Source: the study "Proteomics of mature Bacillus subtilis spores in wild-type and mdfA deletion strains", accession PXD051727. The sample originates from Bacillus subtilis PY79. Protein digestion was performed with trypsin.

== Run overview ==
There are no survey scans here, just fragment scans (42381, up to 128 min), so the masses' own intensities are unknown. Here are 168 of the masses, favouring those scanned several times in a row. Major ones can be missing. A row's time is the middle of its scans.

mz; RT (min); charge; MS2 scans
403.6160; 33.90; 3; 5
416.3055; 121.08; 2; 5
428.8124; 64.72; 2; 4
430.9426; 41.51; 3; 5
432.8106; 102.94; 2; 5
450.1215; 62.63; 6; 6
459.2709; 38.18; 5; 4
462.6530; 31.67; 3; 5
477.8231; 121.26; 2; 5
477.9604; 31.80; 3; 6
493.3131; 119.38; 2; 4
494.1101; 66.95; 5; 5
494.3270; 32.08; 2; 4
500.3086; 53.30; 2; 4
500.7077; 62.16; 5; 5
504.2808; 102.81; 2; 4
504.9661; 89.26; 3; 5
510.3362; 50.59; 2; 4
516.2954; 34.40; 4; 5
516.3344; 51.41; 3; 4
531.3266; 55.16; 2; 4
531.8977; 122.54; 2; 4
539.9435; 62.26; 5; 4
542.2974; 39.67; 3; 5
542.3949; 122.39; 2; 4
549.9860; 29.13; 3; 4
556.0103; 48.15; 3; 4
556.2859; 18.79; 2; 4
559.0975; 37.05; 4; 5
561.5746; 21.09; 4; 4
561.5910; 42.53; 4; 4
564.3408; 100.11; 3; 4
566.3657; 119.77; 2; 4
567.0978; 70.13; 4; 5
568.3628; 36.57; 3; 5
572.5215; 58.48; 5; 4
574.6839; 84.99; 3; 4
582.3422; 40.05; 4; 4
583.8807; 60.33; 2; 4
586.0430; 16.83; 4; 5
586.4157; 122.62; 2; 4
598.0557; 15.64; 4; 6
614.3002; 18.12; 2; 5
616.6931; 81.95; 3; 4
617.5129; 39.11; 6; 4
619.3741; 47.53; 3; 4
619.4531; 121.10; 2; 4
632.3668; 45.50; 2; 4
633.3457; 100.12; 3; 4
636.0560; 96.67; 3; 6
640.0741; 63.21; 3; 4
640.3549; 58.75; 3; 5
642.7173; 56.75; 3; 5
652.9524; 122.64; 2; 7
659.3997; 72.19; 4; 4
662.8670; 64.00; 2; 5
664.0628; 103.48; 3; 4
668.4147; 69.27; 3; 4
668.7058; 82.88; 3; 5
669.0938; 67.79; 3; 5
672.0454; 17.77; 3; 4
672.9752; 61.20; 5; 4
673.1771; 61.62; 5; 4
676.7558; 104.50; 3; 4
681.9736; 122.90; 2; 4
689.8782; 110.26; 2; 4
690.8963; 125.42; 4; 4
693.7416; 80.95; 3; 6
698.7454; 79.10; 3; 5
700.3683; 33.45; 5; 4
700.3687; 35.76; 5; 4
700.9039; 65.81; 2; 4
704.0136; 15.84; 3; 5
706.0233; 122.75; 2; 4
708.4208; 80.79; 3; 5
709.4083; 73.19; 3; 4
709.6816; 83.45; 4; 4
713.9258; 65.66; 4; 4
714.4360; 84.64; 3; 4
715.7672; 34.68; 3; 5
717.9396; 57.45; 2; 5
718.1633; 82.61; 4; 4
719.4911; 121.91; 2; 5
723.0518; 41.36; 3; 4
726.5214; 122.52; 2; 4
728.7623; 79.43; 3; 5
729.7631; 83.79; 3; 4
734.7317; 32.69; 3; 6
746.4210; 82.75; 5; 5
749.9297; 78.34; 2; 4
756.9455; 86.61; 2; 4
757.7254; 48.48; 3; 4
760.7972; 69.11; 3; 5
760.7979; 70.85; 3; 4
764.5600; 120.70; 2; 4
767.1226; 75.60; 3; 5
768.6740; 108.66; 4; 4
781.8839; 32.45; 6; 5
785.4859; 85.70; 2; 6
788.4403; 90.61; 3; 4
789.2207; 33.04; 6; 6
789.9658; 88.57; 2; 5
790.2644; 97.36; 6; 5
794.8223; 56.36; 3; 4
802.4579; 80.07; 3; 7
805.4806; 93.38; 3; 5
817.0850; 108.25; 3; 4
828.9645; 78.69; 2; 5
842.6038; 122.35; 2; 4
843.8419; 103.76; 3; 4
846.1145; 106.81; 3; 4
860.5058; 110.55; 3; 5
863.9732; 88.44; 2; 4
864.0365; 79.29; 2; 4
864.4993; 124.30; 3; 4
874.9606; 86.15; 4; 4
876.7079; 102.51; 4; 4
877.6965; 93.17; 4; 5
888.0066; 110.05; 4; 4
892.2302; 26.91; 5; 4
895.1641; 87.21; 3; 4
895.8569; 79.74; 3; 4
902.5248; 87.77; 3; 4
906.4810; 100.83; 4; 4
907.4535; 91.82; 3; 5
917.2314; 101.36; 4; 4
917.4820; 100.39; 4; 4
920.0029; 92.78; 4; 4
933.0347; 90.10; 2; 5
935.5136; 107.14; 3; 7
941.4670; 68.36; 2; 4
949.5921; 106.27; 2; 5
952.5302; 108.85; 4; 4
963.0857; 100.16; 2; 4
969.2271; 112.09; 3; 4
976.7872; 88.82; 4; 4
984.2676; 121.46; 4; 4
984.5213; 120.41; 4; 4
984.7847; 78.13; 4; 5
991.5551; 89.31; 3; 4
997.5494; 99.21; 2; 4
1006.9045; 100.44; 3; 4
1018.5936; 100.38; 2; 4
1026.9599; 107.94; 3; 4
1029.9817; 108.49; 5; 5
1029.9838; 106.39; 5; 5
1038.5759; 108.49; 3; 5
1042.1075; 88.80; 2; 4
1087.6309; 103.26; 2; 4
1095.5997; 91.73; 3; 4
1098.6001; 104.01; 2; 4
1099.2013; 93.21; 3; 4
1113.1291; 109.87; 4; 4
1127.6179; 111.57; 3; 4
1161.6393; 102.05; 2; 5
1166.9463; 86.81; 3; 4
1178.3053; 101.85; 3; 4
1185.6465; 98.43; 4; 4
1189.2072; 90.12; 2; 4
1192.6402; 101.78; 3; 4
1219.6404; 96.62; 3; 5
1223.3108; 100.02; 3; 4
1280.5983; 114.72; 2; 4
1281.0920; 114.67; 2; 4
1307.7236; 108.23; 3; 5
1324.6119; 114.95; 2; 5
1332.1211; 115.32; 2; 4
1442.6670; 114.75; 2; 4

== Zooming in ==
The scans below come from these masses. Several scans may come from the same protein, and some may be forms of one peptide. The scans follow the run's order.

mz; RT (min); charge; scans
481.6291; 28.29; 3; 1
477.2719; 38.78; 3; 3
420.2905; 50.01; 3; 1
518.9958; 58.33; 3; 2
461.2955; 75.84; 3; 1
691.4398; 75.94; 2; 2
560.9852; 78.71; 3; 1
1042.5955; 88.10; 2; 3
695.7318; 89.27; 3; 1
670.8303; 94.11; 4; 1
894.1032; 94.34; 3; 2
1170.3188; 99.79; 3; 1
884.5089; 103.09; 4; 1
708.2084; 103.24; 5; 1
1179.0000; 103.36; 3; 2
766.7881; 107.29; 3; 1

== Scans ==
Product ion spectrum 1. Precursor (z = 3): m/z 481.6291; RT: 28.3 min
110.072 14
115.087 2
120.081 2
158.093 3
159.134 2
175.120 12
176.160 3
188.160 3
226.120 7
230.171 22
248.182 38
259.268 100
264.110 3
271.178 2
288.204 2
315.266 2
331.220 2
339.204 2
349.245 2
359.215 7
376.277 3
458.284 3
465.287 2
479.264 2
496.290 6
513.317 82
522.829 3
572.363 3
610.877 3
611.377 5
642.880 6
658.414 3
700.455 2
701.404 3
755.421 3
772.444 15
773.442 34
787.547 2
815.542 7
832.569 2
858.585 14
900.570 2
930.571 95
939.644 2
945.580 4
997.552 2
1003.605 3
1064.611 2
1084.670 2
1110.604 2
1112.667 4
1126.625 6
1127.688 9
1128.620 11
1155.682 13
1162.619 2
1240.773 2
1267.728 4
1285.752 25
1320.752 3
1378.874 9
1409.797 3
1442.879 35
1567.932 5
Best hit: (tmt)-EVK(tmt)DPQLR
P(correct): 99%
Runners-up: -
Fragment assignments: 930.571: b4; 513.317: y4; 1442.879: prec; 230.171: tag ion; 1155.682: b6; 175.120: y1; 1127.688: a6; 815.542: b3; 359.215: b1; 496.290: y4-NH3; 458.284: b2; 572.363: internal-VK(tmt)D; 158.093: y1-NH3; 331.220: a1; 288.204: y2; 787.547: a3; 1084.670: y7; 339.204: internal-PQL; 271.178: y2-NH3

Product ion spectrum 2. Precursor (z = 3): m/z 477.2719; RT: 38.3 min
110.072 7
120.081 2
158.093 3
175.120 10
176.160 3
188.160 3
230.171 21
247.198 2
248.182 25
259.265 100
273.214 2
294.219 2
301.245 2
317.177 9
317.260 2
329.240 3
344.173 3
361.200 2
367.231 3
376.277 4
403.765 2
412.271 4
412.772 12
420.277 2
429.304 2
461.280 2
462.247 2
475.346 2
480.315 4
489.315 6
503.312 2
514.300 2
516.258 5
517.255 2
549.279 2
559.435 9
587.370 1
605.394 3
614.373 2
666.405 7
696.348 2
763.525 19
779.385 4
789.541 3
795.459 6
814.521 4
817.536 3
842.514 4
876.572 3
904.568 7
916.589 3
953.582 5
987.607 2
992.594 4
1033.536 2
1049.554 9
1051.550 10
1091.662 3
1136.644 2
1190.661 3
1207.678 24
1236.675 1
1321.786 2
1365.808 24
Best hit: (tmt)-K(tmt)M(ox)FSTWR
P(correct): 90%
Runners-up: -
Fragment assignments: 230.171: tag ion; 175.120: y1; 559.435: a1; 904.568: b4-CH4SO; 779.385: y6-CH4SO; 158.093: y1-NH3; 817.536: b3-CH4SO; 344.173: y2-NH3; 361.200: y2; 120.081: immonium F; 696.348: y5; 549.279: y4; 462.247: y3; 294.219: b1 2+

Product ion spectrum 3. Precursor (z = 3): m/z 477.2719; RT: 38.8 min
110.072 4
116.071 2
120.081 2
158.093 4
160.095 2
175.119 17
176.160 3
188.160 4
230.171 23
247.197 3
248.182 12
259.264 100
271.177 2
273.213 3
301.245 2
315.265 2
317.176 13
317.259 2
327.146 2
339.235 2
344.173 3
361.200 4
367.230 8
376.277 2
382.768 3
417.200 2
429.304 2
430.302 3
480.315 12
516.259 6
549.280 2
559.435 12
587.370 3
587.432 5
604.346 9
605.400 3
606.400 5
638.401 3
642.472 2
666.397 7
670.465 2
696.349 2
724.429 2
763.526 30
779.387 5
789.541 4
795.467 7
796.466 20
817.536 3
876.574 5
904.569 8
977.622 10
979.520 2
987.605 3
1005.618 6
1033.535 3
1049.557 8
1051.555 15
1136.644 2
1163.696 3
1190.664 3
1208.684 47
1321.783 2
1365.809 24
The same precursor as scan 2. Shared peaks include that scan's y1, y2, y4 and y5.
Best hit: (tmt)-K(tmt)M(ox)FSTWR
P(correct): 90%
Runners-up: -
Fragment assignments: 230.171: tag ion; 175.119: y1; 559.435: a1; 904.569: b4-CH4SO; 1005.618: b5-CH4SO; 779.387: y6-CH4SO; 587.432: b1; 158.093: y1-NH3; 361.200: y2; 344.173: y2-NH3; 817.536: b3-CH4SO; 670.465: b2-CH4SO; 696.349: y5; 549.280: y4; 120.081: immonium F

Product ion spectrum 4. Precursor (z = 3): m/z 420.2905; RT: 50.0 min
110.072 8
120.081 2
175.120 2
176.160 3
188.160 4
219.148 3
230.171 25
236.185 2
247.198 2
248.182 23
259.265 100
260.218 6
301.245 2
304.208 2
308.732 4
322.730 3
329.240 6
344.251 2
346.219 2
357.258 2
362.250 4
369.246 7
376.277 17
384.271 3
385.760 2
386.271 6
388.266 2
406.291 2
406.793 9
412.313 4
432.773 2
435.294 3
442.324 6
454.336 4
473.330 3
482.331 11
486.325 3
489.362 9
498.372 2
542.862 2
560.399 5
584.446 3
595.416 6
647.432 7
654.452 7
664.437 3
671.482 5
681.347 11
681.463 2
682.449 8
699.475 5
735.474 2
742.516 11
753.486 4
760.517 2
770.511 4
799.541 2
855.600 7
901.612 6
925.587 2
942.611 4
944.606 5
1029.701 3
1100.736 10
Best hit: (tmt)-RLISALK(tmt)
P(correct): 75%
Runners-up: (tmt)-RILSALK(tmt) - 25%
Mass alone cannot separate the I and L versions.
Fragment assignments, taking the likeliest candidate: 230.171: tag ion; 376.277: y1; 482.331: b2-NH3; 742.516: a5; 489.362: y2; 682.449: b4-NH3; 647.432: y4; 386.271: b1; 595.416: b3-NH3; 699.475: b4; 671.482: a4; 560.399: y3; 753.486: b5-NH3; 770.511: b5; 584.446: a3; 385.760: b5 2+; 681.463: b4-H2O; 760.517: y5

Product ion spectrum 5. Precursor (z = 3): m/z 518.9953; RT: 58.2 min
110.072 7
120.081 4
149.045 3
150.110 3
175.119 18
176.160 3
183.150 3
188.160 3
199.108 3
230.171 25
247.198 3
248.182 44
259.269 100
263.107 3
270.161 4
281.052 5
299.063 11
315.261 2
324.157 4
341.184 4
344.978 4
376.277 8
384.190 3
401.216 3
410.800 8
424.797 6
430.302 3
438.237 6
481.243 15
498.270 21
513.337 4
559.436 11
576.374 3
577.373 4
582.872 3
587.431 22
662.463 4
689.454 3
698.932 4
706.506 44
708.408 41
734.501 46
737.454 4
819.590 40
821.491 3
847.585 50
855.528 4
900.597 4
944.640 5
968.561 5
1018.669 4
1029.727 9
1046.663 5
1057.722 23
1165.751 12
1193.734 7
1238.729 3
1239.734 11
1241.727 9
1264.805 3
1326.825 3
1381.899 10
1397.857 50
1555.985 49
Best hit: (tmt)-K(tmt)FIPLPPER
P(correct): 99%
Runners-up: -
Fragment assignments: 847.585: b3; 734.501: b2; 706.506: a2; 708.408: y6; 819.590: a3; 230.171: tag ion; 1057.722: b5; 587.431: b1; 498.270: y4; 175.119: y1; 481.243: y4-NH3; 559.436: a1; 1029.727: a5; 944.640: b4; 968.561: y8; 120.081: immonium F; 324.157: internal-PPE; 384.190: y3-NH3; 821.491: y7; 401.216: y3

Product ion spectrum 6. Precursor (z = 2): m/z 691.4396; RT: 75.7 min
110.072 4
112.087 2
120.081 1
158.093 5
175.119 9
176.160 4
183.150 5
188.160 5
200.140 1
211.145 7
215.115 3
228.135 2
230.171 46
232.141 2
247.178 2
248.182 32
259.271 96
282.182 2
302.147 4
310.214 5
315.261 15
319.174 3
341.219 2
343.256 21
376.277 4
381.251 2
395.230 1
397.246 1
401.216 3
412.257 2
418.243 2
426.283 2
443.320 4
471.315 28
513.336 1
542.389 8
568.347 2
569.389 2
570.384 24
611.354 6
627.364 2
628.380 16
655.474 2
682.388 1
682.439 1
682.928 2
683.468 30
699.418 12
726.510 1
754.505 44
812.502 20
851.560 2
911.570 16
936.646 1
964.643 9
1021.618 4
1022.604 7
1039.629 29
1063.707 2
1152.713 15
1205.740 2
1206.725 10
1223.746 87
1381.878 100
Best hit: (tmt)-LQVLAPIVSGR
P(correct): 99%
Runners-up: -
Fragment assignments: 1381.878: prec; 230.171: tag ion; 754.505: b5; 683.468: b4; 1039.629: y10; 471.315: b2; 570.384: b3; 343.256: b1; 812.502: y8; 911.570: y9; 628.380: y6; 315.261: a1; 699.418: y7; 964.643: b7; 175.119: y1; 542.389: a3; 211.145: internal-PI; 1022.604: y10-NH3; 611.354: y6-NH3; 310.214: internal-PIV; 183.150: internal-PI-CO; 158.093: y1-NH3; 302.147: y3-NH3; 443.320: a2; 1021.618: y10-H2O; 319.174: y3; 215.115: y2-NH3; 401.216: y4-NH3; 418.243: y4; 282.182: internal-LAP; 655.474: a4; 851.560: b6; 232.141: y2; 682.928: prec-NH3 2+; 341.219: internal-QVL; 228.135: internal-QV; 1063.707: b8; 412.257: internal-QVLA; 381.251: internal-VLAP; 112.087: immonium R-NH3; 397.246: internal-PIVS; 726.510: a5; 682.439: prec-H2O 2+; 936.646: a7; 682.388: y7-NH3; 200.140: internal-QV-CO

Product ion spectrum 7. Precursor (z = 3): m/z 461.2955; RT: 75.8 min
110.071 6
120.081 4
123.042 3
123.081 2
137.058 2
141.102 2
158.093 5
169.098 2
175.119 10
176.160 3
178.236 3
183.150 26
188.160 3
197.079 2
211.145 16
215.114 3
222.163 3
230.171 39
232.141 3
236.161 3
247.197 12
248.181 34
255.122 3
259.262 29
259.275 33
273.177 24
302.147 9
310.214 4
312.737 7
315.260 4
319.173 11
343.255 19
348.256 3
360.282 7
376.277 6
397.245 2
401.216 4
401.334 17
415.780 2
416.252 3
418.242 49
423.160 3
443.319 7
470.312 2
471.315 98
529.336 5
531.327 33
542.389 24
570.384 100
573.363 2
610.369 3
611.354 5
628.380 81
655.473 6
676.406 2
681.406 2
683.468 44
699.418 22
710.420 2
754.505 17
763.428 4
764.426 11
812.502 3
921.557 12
The same neutral mass as scan 6, at another charge and at about the same time. Shared peaks include that scan's b5, y1, y2, y3, y4, y6, y7 and y8.
Best hit: (tmt)-LQVLAPIVSGR
P(correct): 99%
Runners-up: -
Fragment assignments: 570.384: b3; 471.315: b2; 628.380: y6; 418.242: y4; 683.468: b4; 230.171: tag ion; 531.327: y5; 183.150: internal-PI-CO; 542.389: a3; 699.418: y7; 343.255: b1; 754.505: b5; 211.145: internal-PI; 319.173: y3; 175.119: y1; 302.147: y3-NH3; 443.319: a2; 655.473: a4; 158.093: y1-NH3; 611.354: y6-NH3; 315.260: a1; 310.214: internal-PIV; 401.216: y4-NH3; 215.114: y2-NH3; 812.502: y8; 610.369: y6-H2O; 232.141: y2; 141.102: internal-AP-CO; 397.245: internal-PIVS; 169.098: internal-AP; 681.406: y7-H2O

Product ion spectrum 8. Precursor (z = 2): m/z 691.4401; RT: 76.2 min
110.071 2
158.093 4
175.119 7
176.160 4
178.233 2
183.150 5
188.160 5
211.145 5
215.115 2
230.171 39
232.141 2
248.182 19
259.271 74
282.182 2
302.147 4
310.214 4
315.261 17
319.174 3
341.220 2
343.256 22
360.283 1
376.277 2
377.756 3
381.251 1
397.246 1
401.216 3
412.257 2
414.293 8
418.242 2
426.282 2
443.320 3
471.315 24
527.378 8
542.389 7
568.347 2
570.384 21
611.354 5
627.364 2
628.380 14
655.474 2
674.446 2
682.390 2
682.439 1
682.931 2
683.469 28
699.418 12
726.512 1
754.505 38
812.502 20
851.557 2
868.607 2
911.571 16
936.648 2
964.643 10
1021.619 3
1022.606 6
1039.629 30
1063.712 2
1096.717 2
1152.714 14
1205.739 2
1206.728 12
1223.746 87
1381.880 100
Same neutral mass as scan 7, in a different charge state and at about the same time. The peaks in common include scan 7's b5, y1, y2, y3, y4, y6, y7 and y8.
Best hit: (tmt)-LQVLAPIVSGR
P(correct): 99%
Runners-up: -
Fragment assignments: 1381.880: prec; 230.171: tag ion; 754.505: b5; 1039.629: y10; 683.469: b4; 471.315: b2; 343.256: b1; 570.384: b3; 812.502: y8; 315.261: a1; 911.571: y9; 628.380: y6; 699.418: y7; 964.643: b7; 542.389: a3; 175.119: y1; 1022.606: y10-NH3; 611.354: y6-NH3; 211.145: internal-PI; 183.150: internal-PI-CO; 302.147: y3-NH3; 310.214: internal-PIV; 158.093: y1-NH3; 443.320: a2; 1021.619: y10-H2O; 401.216: y4-NH3; 319.174: y3; 418.242: y4; 232.141: y2; 682.931: prec-NH3 2+; 655.474: a4; 851.557: b6; 1063.712: b8; 215.115: y2-NH3; 412.257: internal-QVLA; 282.182: internal-LAP; 341.220: internal-QVL; 936.648: a7; 682.390: y7-NH3; 397.246: internal-PIVS; 682.439: prec-H2O 2+; 726.512: a5; 381.251: internal-VLAP

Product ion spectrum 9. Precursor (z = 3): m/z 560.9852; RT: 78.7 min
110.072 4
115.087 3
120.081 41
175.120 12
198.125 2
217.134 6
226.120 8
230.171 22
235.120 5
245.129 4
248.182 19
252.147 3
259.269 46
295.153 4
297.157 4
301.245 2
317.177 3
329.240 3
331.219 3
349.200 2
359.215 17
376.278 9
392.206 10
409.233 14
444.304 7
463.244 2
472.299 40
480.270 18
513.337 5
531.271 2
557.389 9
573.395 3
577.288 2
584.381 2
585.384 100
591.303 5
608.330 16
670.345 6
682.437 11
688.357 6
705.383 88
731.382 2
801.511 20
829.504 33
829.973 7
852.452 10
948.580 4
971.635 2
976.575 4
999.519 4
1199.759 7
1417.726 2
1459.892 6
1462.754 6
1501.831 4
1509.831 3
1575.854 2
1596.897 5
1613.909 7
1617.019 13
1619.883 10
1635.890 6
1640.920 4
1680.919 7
Best hit: (tmt)-ELLPFFPQAPHR
P(correct): 99%
Runners-up: -
Fragment assignments: 585.384: b3; 705.383: y6; 120.081: immonium F; 472.299: b2; 829.504: b5; 230.171: tag ion; 801.511: a5; 480.270: y4; 359.215: b1; 608.330: y5; 409.233: y3; 175.120: y1; 682.437: b4; 852.452: y7; 392.206: y3-NH3; 557.389: a3; 226.120: internal-PQ; 444.304: a2; 217.134: internal-PF-CO; 688.357: y6-NH3; 235.120: internal-PH; 591.303: y5-NH3; 110.072: immonium H; 297.157: internal-PQA; 948.580: a6; 999.519: y8; 245.129: internal-PF; 976.575: b6; 295.153: y2-NH3; 331.219: a1; 198.125: internal-PQ-CO; 531.271: internal-PQAPH; 463.244: y4-NH3

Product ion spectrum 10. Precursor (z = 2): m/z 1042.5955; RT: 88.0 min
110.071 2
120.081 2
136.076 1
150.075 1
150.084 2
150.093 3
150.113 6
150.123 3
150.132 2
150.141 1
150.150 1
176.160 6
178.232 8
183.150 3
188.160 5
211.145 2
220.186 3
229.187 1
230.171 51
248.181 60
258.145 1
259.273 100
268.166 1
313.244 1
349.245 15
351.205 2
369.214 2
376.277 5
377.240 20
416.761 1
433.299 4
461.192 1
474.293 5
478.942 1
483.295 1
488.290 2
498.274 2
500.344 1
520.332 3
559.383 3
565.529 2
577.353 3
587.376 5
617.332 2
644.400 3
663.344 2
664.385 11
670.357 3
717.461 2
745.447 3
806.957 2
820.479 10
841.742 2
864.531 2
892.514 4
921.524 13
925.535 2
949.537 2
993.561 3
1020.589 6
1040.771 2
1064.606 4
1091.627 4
Best hit: (tmt)-FPLGTFTAVTGVSGSGK(tmt)
P(correct): 99%
Runners-up: -
Fragment assignments: 230.171: tag ion; 377.240: b1; 349.245: a1; 921.524: y8; 664.385: y5; 820.479: y7; 1020.589: y9; 376.277: y1; 587.376: b3; 474.293: b2; 1064.606: b8; 433.299: y2; 892.514: b6; 1091.627: y10; 520.332: y3; 745.447: b5; 577.353: y4; 993.561: b7; 559.383: a3; 644.400: b4; 120.081: immonium F; 369.214: internal-PLGT; 617.332: internal-PLGTFT; 268.166: internal-PLG; 258.145: internal-VTG

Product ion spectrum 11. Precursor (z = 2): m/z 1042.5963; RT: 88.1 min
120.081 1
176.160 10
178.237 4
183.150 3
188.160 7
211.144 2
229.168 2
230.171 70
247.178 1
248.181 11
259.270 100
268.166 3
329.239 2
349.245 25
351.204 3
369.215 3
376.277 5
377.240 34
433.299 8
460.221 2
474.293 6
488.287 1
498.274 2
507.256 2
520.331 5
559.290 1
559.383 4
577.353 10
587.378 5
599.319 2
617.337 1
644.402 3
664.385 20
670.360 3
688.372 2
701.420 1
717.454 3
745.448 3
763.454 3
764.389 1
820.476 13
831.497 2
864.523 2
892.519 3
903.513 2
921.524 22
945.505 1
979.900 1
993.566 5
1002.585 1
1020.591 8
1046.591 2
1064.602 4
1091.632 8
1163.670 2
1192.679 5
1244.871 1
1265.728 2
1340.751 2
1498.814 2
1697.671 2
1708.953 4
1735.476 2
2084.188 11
The same precursor as scan 10 and at about the same time. The peaks in common include that scan's y2, y3, y4, y5, y7, y8, y9 and y10.
Best hit: (tmt)-FPLGTFTAVTGVSGSGK(tmt)
P(correct): 99%
Runners-up: -
Fragment assignments: 230.171: tag ion; 377.240: b1; 349.245: a1; 921.524: y8; 664.385: y5; 820.476: y7; 2084.188: prec; 577.353: y4; 1091.632: y10; 433.299: y2; 1020.591: y9; 474.293: b2; 587.378: b3; 376.277: y1; 993.566: b7; 520.331: y3; 1192.679: y11; 1064.602: b8; 559.383: a3; 644.402: b4; 745.448: b5; 763.454: y6; 183.150: internal-PL-CO; 717.454: a5; 369.215: internal-PLGT; 268.166: internal-PLG; 892.519: b6; 903.513: y8-H2O; 1163.670: b9; 211.144: internal-PL; 864.523: a6; 1046.591: b8-H2O; 120.081: immonium F; 1002.585: y9-H2O

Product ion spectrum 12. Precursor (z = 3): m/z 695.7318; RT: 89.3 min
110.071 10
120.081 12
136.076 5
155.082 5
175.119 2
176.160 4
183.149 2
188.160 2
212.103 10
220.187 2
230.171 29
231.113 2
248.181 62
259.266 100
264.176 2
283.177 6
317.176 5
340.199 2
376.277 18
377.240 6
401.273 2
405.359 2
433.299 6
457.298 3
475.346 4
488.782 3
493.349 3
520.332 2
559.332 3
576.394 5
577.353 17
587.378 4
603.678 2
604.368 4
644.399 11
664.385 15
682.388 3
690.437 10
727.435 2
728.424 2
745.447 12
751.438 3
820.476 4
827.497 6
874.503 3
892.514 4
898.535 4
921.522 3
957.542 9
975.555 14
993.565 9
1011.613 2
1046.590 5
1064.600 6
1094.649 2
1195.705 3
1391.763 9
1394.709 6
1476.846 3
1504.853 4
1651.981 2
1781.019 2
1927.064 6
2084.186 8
Best hit: (tmt)-FPLGTFTAVTGVSGSGK(tmt) as its M+1 isotope
P(correct): 99%
Runners-up: -
Fragment assignments: 230.171: tag ion; 376.277: y1; 577.353: y4; 664.385: y5; 975.555: b7-H2O; 120.081: immonium F; 745.447: b5; 644.399: b4; 993.565: b7; 2084.186: prec; 1064.600: b8; 377.240: b1; 433.299: y2; 1046.590: b8-H2O; 892.514: b6; 587.378: b3; 820.476: y7; 874.503: b6-H2O; 921.522: y8; 520.332: y3; 727.435: b5-H2O

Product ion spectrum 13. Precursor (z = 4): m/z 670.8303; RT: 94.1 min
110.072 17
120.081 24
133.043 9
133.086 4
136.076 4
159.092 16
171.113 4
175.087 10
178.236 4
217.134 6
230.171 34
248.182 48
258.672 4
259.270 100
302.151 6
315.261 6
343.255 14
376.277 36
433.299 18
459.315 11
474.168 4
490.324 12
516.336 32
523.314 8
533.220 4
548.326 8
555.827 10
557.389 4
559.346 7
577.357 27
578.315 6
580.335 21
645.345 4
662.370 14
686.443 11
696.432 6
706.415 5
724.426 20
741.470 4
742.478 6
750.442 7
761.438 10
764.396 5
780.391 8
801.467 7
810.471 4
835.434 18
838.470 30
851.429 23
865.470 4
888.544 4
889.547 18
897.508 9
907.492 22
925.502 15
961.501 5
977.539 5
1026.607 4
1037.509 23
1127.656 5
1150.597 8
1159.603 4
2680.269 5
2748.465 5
Best hit: (tmt)-LFSFNSPFGAC(cam)PTC(cam)DGLGM(ox)K(tmt)
P(correct): 99%
Runners-up: -
Fragment assignments: 376.277: y1; 230.171: tag ion; 516.336: y3-CH4SO; 838.470: b5; 577.357: b3; 120.081: immonium F; 907.492: b6-H2O; 580.335: y3; 724.426: b4; 925.502: b6; 343.255: b1; 490.324: b2; 686.443: y5-CH4SO; 459.315: y2-CH4SO; 897.508: a6; 133.043: immonium C(cam); 523.314: y2; 801.467: y6-CH4SO; 750.442: y5; 559.346: b3-H2O; 696.432: a4; 302.151: internal-PFG; 315.261: a1; 961.501: y7-CH4SO; 706.415: b4-H2O; 533.220: internal-PFGAC(cam); 1159.603: y9-CH4SO; 810.471: a5; 865.470: y6; 474.168: internal-PTC(cam)D

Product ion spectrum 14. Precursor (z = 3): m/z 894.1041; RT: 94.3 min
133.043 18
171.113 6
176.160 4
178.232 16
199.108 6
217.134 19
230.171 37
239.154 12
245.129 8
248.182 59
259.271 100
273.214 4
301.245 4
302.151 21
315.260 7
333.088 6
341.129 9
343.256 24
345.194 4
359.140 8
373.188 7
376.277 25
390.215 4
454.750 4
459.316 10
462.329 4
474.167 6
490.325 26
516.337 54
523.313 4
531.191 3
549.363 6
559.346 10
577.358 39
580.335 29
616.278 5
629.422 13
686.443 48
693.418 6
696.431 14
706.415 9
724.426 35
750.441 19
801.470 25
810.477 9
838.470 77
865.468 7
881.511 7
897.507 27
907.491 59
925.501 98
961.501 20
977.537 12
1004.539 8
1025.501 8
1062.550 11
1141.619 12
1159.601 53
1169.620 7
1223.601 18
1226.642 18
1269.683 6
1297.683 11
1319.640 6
The same neutral mass as scan 13, in a different charge state and at about the same time. The peaks in common include that scan's b4, b5, b6, y1, y2, y3, y5 and y6.
Best hit: (tmt)-LFSFNSPFGAC(cam)PTC(cam)DGLGM(ox)K(tmt)
P(correct): 99%
Runners-up: -
Fragment assignments: 925.501: b6; 838.470: b5; 907.491: b6-H2O; 516.337: y3-CH4SO; 1159.601: y9-CH4SO; 686.443: y5-CH4SO; 577.358: b3; 230.171: tag ion; 724.426: b4; 580.335: y3; 897.507: a6; 490.325: b2; 801.470: y6-CH4SO; 376.277: y1; 343.256: b1; 302.151: internal-PFG; 961.501: y7-CH4SO; 750.441: y5; 217.134: internal-PF-CO; 133.043: immonium C(cam); 1223.601: y9; 1226.642: b9; 696.431: a4; 629.422: y4-CH4SO; 1297.683: b10; 1062.550: y8-CH4SO; 559.346: b3-H2O; 459.316: y2-CH4SO; 810.477: a5; 341.129: internal-C(cam)PT-H2O; 706.415: b4-H2O; 1025.501: y7; 245.129: internal-PF; 359.140: internal-C(cam)PT; 1004.539: b7-H2O; 315.260: a1; 865.468: y6; 1169.620: b8; 373.188: internal-PFGA; 171.113: internal-GL; 1319.640: y10-CH4SO; 333.088: internal-C(cam)DG; 199.108: internal-PT; 549.363: a3; 693.418: y4; 1269.683: a10; 474.167: internal-PTC(cam)D; 523.313: y2; 462.329: a2; 531.191: internal-PTC(cam)DG

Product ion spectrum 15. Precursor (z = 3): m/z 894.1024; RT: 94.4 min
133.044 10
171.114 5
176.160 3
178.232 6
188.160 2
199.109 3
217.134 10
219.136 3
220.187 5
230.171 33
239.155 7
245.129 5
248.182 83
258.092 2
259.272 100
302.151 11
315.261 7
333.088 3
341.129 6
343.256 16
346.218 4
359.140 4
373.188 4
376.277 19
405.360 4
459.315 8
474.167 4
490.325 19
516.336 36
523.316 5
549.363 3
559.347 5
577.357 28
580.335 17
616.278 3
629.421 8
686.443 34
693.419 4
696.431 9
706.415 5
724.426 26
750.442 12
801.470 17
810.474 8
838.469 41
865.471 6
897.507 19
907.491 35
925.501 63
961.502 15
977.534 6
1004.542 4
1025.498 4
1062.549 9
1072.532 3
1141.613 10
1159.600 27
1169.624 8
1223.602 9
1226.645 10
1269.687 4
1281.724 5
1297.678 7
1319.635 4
Same precursor as scan 14 and at about the same time. Shared peaks include scan 14's y1, y2, y3, y4, y5, y6, y7 and y9.
Best hit: (tmt)-LFSFNSPFGAC(cam)PTC(cam)DGLGM(ox)K(tmt)
P(correct): 99%
Runners-up: -
Fragment assignments: 925.501: b6; 838.469: b5; 516.336: y3-CH4SO; 907.491: b6-H2O; 686.443: y5-CH4SO; 230.171: tag ion; 577.357: b3; 1159.600: y9-CH4SO; 724.426: b4; 897.507: a6; 490.325: b2; 376.277: y1; 580.335: y3; 801.470: y6-CH4SO; 343.256: b1; 961.502: y7-CH4SO; 750.442: y5; 302.151: internal-PFG; 133.044: immonium C(cam); 1226.645: b9; 696.431: a4; 1223.602: y9; 1062.549: y8-CH4SO; 459.315: y2-CH4SO; 1169.624: b8; 629.421: y4-CH4SO; 810.474: a5; 1297.678: b10; 315.261: a1; 865.471: y6; 341.129: internal-C(cam)PT-H2O; 706.415: b4-H2O; 559.347: b3-H2O; 523.316: y2; 1269.687: a10; 693.419: y4; 1319.635: y10-CH4SO; 1004.542: b7-H2O; 373.188: internal-PFGA; 1025.498: y7; 474.167: internal-PTC(cam)D; 359.140: internal-C(cam)PT; 333.088: internal-C(cam)DG; 549.363: a3

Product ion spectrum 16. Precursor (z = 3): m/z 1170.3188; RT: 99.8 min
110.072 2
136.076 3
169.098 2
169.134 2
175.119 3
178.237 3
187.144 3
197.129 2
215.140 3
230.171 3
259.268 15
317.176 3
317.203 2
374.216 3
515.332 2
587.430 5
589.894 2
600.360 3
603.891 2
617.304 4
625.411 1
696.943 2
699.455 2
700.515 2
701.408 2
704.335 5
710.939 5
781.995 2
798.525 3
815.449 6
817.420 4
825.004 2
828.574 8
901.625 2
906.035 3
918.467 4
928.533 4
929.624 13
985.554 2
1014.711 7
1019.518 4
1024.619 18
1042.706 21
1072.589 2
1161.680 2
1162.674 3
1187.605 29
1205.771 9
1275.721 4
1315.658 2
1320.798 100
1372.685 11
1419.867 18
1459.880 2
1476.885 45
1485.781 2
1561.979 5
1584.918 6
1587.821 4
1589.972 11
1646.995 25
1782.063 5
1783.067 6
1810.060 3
Best hit: (tmt)-K(tmt)LQTLYDVGLGYITLGQPATTLSGGEAQR
P(correct): 99%
Runners-up: -
Fragment assignments: 1320.798: b7; 1476.885: b9; 1187.605: y12; 1646.995: b11; 1042.706: b5; 1419.867: b8; 929.624: b4; 1372.685: y14; 1589.972: b10; 1205.771: b6; 828.574: b3; 1014.711: a5; 1783.067: a12 M+1; 704.335: y7; 1561.979: a10; 1782.063: a12; 587.430: b1; 918.467: y9; 1019.518: y10; 617.304: y6; 817.420: y8; 230.171: tag ion; 136.076: immonium Y; 1810.060: b12; 187.144: internal-TL-CO; 175.119: y1; 374.216: y3; 215.140: internal-TL; 901.625: a4; 1315.658: y13; 197.129: internal-TL-H2O; 700.515: b2; 1161.680: b17 2+; 1485.781: y15; 169.098: internal-PA

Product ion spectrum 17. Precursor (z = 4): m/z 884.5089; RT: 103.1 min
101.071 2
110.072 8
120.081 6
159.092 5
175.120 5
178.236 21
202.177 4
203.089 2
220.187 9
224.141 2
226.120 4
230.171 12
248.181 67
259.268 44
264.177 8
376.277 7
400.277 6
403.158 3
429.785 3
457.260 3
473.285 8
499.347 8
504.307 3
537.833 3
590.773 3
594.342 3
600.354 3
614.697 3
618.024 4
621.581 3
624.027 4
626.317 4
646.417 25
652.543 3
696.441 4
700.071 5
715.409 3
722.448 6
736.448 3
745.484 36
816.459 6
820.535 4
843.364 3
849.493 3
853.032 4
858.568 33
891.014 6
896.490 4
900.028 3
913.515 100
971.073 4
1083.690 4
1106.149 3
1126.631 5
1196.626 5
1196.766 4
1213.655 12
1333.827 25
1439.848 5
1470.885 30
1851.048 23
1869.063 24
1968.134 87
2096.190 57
Best hit: (tmt)-VAVFVLPQIHHPETAVQIISNVPTLENAIR
P(correct): 99%
Runners-up: -
Fragment assignments: 913.515: y8; 1968.134: b16; 2096.190: b17; 745.484: b5; 858.568: b6; 1470.885: b11; 646.417: b4; 1333.827: b10; 1869.063: b15; 1851.048: b15-H2O; 1213.655: y11; 230.171: tag ion; 499.347: b3; 110.072: immonium H; 473.285: y4; 120.081: immonium F; 891.014: b14-NH3 2+; 816.459: y7; 400.277: b2; 1126.631: y10; 175.120: y1; 1196.626: y11-NH3; 896.490: y8-NH3; 626.317: internal-PETAVQ; 1083.690: b8; 1196.766: b9; 226.120: internal-PQ; 715.409: y6; 457.260: y8 2+; 101.071: immonium Q

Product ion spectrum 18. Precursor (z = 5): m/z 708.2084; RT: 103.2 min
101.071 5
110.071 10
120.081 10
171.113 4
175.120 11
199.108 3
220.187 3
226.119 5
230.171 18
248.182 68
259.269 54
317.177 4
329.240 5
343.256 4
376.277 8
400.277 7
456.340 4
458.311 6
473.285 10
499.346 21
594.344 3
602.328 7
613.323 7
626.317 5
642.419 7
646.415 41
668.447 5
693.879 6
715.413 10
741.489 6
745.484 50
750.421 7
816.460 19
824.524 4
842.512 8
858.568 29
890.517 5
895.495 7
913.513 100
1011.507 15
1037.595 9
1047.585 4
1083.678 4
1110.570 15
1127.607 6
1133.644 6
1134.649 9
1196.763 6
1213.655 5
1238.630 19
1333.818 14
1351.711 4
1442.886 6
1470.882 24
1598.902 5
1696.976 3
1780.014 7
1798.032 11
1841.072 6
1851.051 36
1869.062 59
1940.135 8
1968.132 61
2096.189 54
Best hit: (tmt)-VAVFVLPQIHHPETAVQIISNVPTLENAIR as its M+2 isotope
P(correct): 95%
Runners-up: -
Fragment assignments: 913.513: y8; 1968.132: b16; 1869.062: b15; 2096.189: b17; 745.484: b5; 646.415: b4; 1851.051: b15-H2O; 858.568: b6; 1470.882: b11; 499.346: b3; 816.460: y7; 230.171: tag ion; 1333.818: b10; 175.120: y1; 1798.032: b14; 715.413: y6; 473.285: y4; 110.071: immonium H; 120.081: immonium F; 1940.135: a16; 400.277: b2; 1780.014: b14-H2O; 602.328: y5; 613.323: internal-PQIHH; 895.495: y8-H2O; 1442.886: a11; 1196.763: b9; 1841.072: a15; 626.317: internal-PETAVQ; 890.517: b14-H2O 2+; 1213.655: y11; 101.071: immonium Q; 226.119: internal-PQ; 329.240: b1; 171.113: internal-AV; 1083.678: b8; 1696.976: b13; 199.108: internal-PT

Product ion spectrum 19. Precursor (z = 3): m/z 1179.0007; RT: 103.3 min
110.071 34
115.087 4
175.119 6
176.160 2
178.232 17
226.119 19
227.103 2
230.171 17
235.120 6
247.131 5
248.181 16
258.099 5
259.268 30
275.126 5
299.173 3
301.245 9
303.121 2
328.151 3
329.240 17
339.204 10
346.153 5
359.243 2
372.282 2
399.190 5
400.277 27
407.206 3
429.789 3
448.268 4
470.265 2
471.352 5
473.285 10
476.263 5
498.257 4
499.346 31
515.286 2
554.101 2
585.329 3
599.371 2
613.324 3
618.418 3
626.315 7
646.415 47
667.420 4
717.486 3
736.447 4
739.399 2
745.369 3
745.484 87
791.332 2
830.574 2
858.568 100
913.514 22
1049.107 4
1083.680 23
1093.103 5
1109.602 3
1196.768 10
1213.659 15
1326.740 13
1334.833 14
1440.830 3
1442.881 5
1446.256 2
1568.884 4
The same neutral mass as scan 17, in a different charge state and at about the same time. Shared peaks include that scan's b5, b6, b8, b9, y1, y4, y8 and y11.
Best hit: (tmt)-VAVFVLPQIHHPETAVQIISNVPTLENAIR
P(correct): 99%
Runners-up: -
Fragment assignments: 858.568: b6; 745.484: b5; 646.415: b4; 110.071: immonium H; 499.346: b3; 400.277: b2; 1083.680: b8; 913.514: y8; 226.119: internal-PQ; 329.240: b1; 230.171: tag ion; 1213.659: y11; 1326.740: y12; 1196.768: b9; 339.204: internal-LPQ; 473.285: y4; 301.245: a1; 626.315: internal-PETAVQ; 175.119: y1; 235.120: internal-HP; 247.131: internal-HH-CO; 476.263: internal-PQIH; 471.352: a3; 275.126: internal-HH; 399.190: internal-PETA; 667.420: b10 2+; 498.257: internal-PETAV; 618.418: a4; 613.324: internal-PQIHH; 1109.602: y10-NH3; 299.173: internal-AVQ; 717.486: a5; 328.151: internal-PET; 830.574: a6; 359.243: y3; 227.103: internal-PE; 372.282: a2

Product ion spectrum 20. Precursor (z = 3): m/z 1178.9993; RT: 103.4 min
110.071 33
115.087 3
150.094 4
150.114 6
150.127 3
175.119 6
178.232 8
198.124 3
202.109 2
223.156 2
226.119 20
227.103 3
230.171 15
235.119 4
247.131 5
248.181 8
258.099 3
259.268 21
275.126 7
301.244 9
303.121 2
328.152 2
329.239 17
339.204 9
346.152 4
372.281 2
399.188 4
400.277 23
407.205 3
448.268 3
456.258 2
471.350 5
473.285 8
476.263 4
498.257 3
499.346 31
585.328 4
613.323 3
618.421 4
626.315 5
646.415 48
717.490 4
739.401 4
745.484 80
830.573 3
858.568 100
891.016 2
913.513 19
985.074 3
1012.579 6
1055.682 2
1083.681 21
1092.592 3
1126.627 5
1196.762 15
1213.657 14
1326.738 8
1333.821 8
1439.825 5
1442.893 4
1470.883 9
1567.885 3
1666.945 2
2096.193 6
Same precursor as scan 19 and at about the same time. Recurring here: scan 19's b6, b8, b9, y1, y4, y8, y11 and y12.
Best hit: (tmt)-VAVFVLPQIHHPETAVQIISNVPTLENAIR
P(correct): 99%
Runners-up: -
Fragment assignments: 858.568: b6; 745.484: b5; 646.415: b4; 110.071: immonium H; 499.346: b3; 400.277: b2; 1083.681: b8; 226.119: internal-PQ; 913.513: y8; 329.239: b1; 230.171: tag ion; 1196.762: b9; 1213.657: y11; 339.204: internal-LPQ; 1470.883: b11; 301.244: a1; 473.285: y4; 1333.821: b10; 1326.738: y12; 275.126: internal-HH; 175.119: y1; 2096.193: b17; 1012.579: y9; 247.131: internal-HH-CO; 1439.825: y13; 626.315: internal-PETAVQ; 471.350: a3; 1126.627: y10; 1442.893: a11; 235.119: internal-HP; 476.263: internal-PQIH; 717.490: a5; 618.421: a4; 399.188: internal-PETA; 613.323: internal-PQIHH; 1092.592: y20-H2O 2+; 498.257: internal-PETAV; 227.103: internal-PE; 198.124: internal-PQ-CO; 1567.885: y14; 830.573: a6; 456.258: y4-NH3; 328.152: internal-PET; 1666.945: y15; 372.281: a2; 1055.682: a8

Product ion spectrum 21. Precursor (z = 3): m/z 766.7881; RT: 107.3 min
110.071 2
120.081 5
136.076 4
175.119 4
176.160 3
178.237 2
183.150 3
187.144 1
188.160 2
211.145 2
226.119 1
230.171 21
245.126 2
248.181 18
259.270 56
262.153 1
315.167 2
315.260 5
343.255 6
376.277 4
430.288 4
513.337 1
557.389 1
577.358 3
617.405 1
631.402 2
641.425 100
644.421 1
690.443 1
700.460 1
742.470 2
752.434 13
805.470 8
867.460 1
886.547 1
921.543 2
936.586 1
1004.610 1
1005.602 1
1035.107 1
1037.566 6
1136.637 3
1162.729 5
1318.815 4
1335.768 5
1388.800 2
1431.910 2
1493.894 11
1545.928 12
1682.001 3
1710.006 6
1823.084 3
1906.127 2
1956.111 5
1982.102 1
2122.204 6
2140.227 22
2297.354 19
Best hit: (tmt)-LSFLDK(tmt)VGLDYLTLSR
P(correct): 99%
Runners-up: -
Fragment assignments: 230.171: tag ion; 752.434: y6; 1493.894: y11; 805.470: b5; 1037.566: y9; 1710.006: b11; 343.255: b1; 120.081: immonium F; 1162.729: b6; 1956.111: y15; 315.260: a1; 175.119: y1; 1318.815: b8; 430.288: b2; 136.076: immonium Y; 1136.637: y10; 1682.001: a11; 577.358: b3; 1823.084: b12; 1431.910: b9; 631.402: b7 2+; 1906.127: b13-H2O; 245.126: y2-NH3; 690.443: b4; 867.460: y7; 262.153: y2

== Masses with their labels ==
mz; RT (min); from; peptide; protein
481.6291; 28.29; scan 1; (tmt)-EVK(tmt)DPQLR; cotF
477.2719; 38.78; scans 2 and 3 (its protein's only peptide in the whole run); (tmt)-K(tmt)M(ox)FSTWR; tdh (rests on one peptide)
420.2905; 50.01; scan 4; (tmt)-RLISALK(tmt) (I or L uncertain); uvrA (or a close relative)
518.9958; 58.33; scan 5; (tmt)-K(tmt)FIPLPPER; uvrA
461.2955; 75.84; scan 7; (tmt)-LQVLAPIVSGR; uvrA
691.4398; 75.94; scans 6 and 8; (tmt)-LQVLAPIVSGR; uvrA
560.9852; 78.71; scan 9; (tmt)-ELLPFFPQAPHR; cotF
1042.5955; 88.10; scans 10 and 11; (tmt)-FPLGTFTAVTGVSGSGK(tmt); uvrA
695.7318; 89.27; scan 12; (tmt)-FPLGTFTAVTGVSGSGK(tmt) as its M+1 isotope; uvrA
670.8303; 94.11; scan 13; (tmt)-LFSFNSPFGAC(cam)PTC(cam)DGLGM(ox)K(tmt); uvrA
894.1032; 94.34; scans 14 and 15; (tmt)-LFSFNSPFGAC(cam)PTC(cam)DGLGM(ox)K(tmt); uvrA
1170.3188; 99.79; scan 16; (tmt)-K(tmt)LQTLYDVGLGYITLGQPATTLSGGEAQR; uvrA
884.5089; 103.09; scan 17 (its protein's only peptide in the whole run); (tmt)-VAVFVLPQIHHPETAVQIISNVPTLENAIR; yphB (rests on one peptide)
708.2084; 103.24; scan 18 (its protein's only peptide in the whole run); (tmt)-VAVFVLPQIHHPETAVQIISNVPTLENAIR as its M+2 isotope; yphB (rests on one peptide)
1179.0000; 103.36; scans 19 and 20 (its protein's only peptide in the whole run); (tmt)-VAVFVLPQIHHPETAVQIISNVPTLENAIR; yphB (rests on one peptide)
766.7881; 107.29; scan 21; (tmt)-LSFLDK(tmt)VGLDYLTLSR; uvrA

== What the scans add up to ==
- Scans 1 and 9: 2 peptides of Spore coat protein F (cotF, P23261). These scans cover residues 35-42 and 58-69 of its 160 residues.
- Scans 4, 5, 6, 7, 8, 10, 11, 12, 13, 14, 15, 16 and 21: 7 peptides of UvrABC system protein A (uvrA, O34863). These scans cover residues 150-160, 266-285, 467-482, 526-532, 596-604, 629-645 and 807-835 of its 957 residues. 1 of the peptides could also come from a close relative.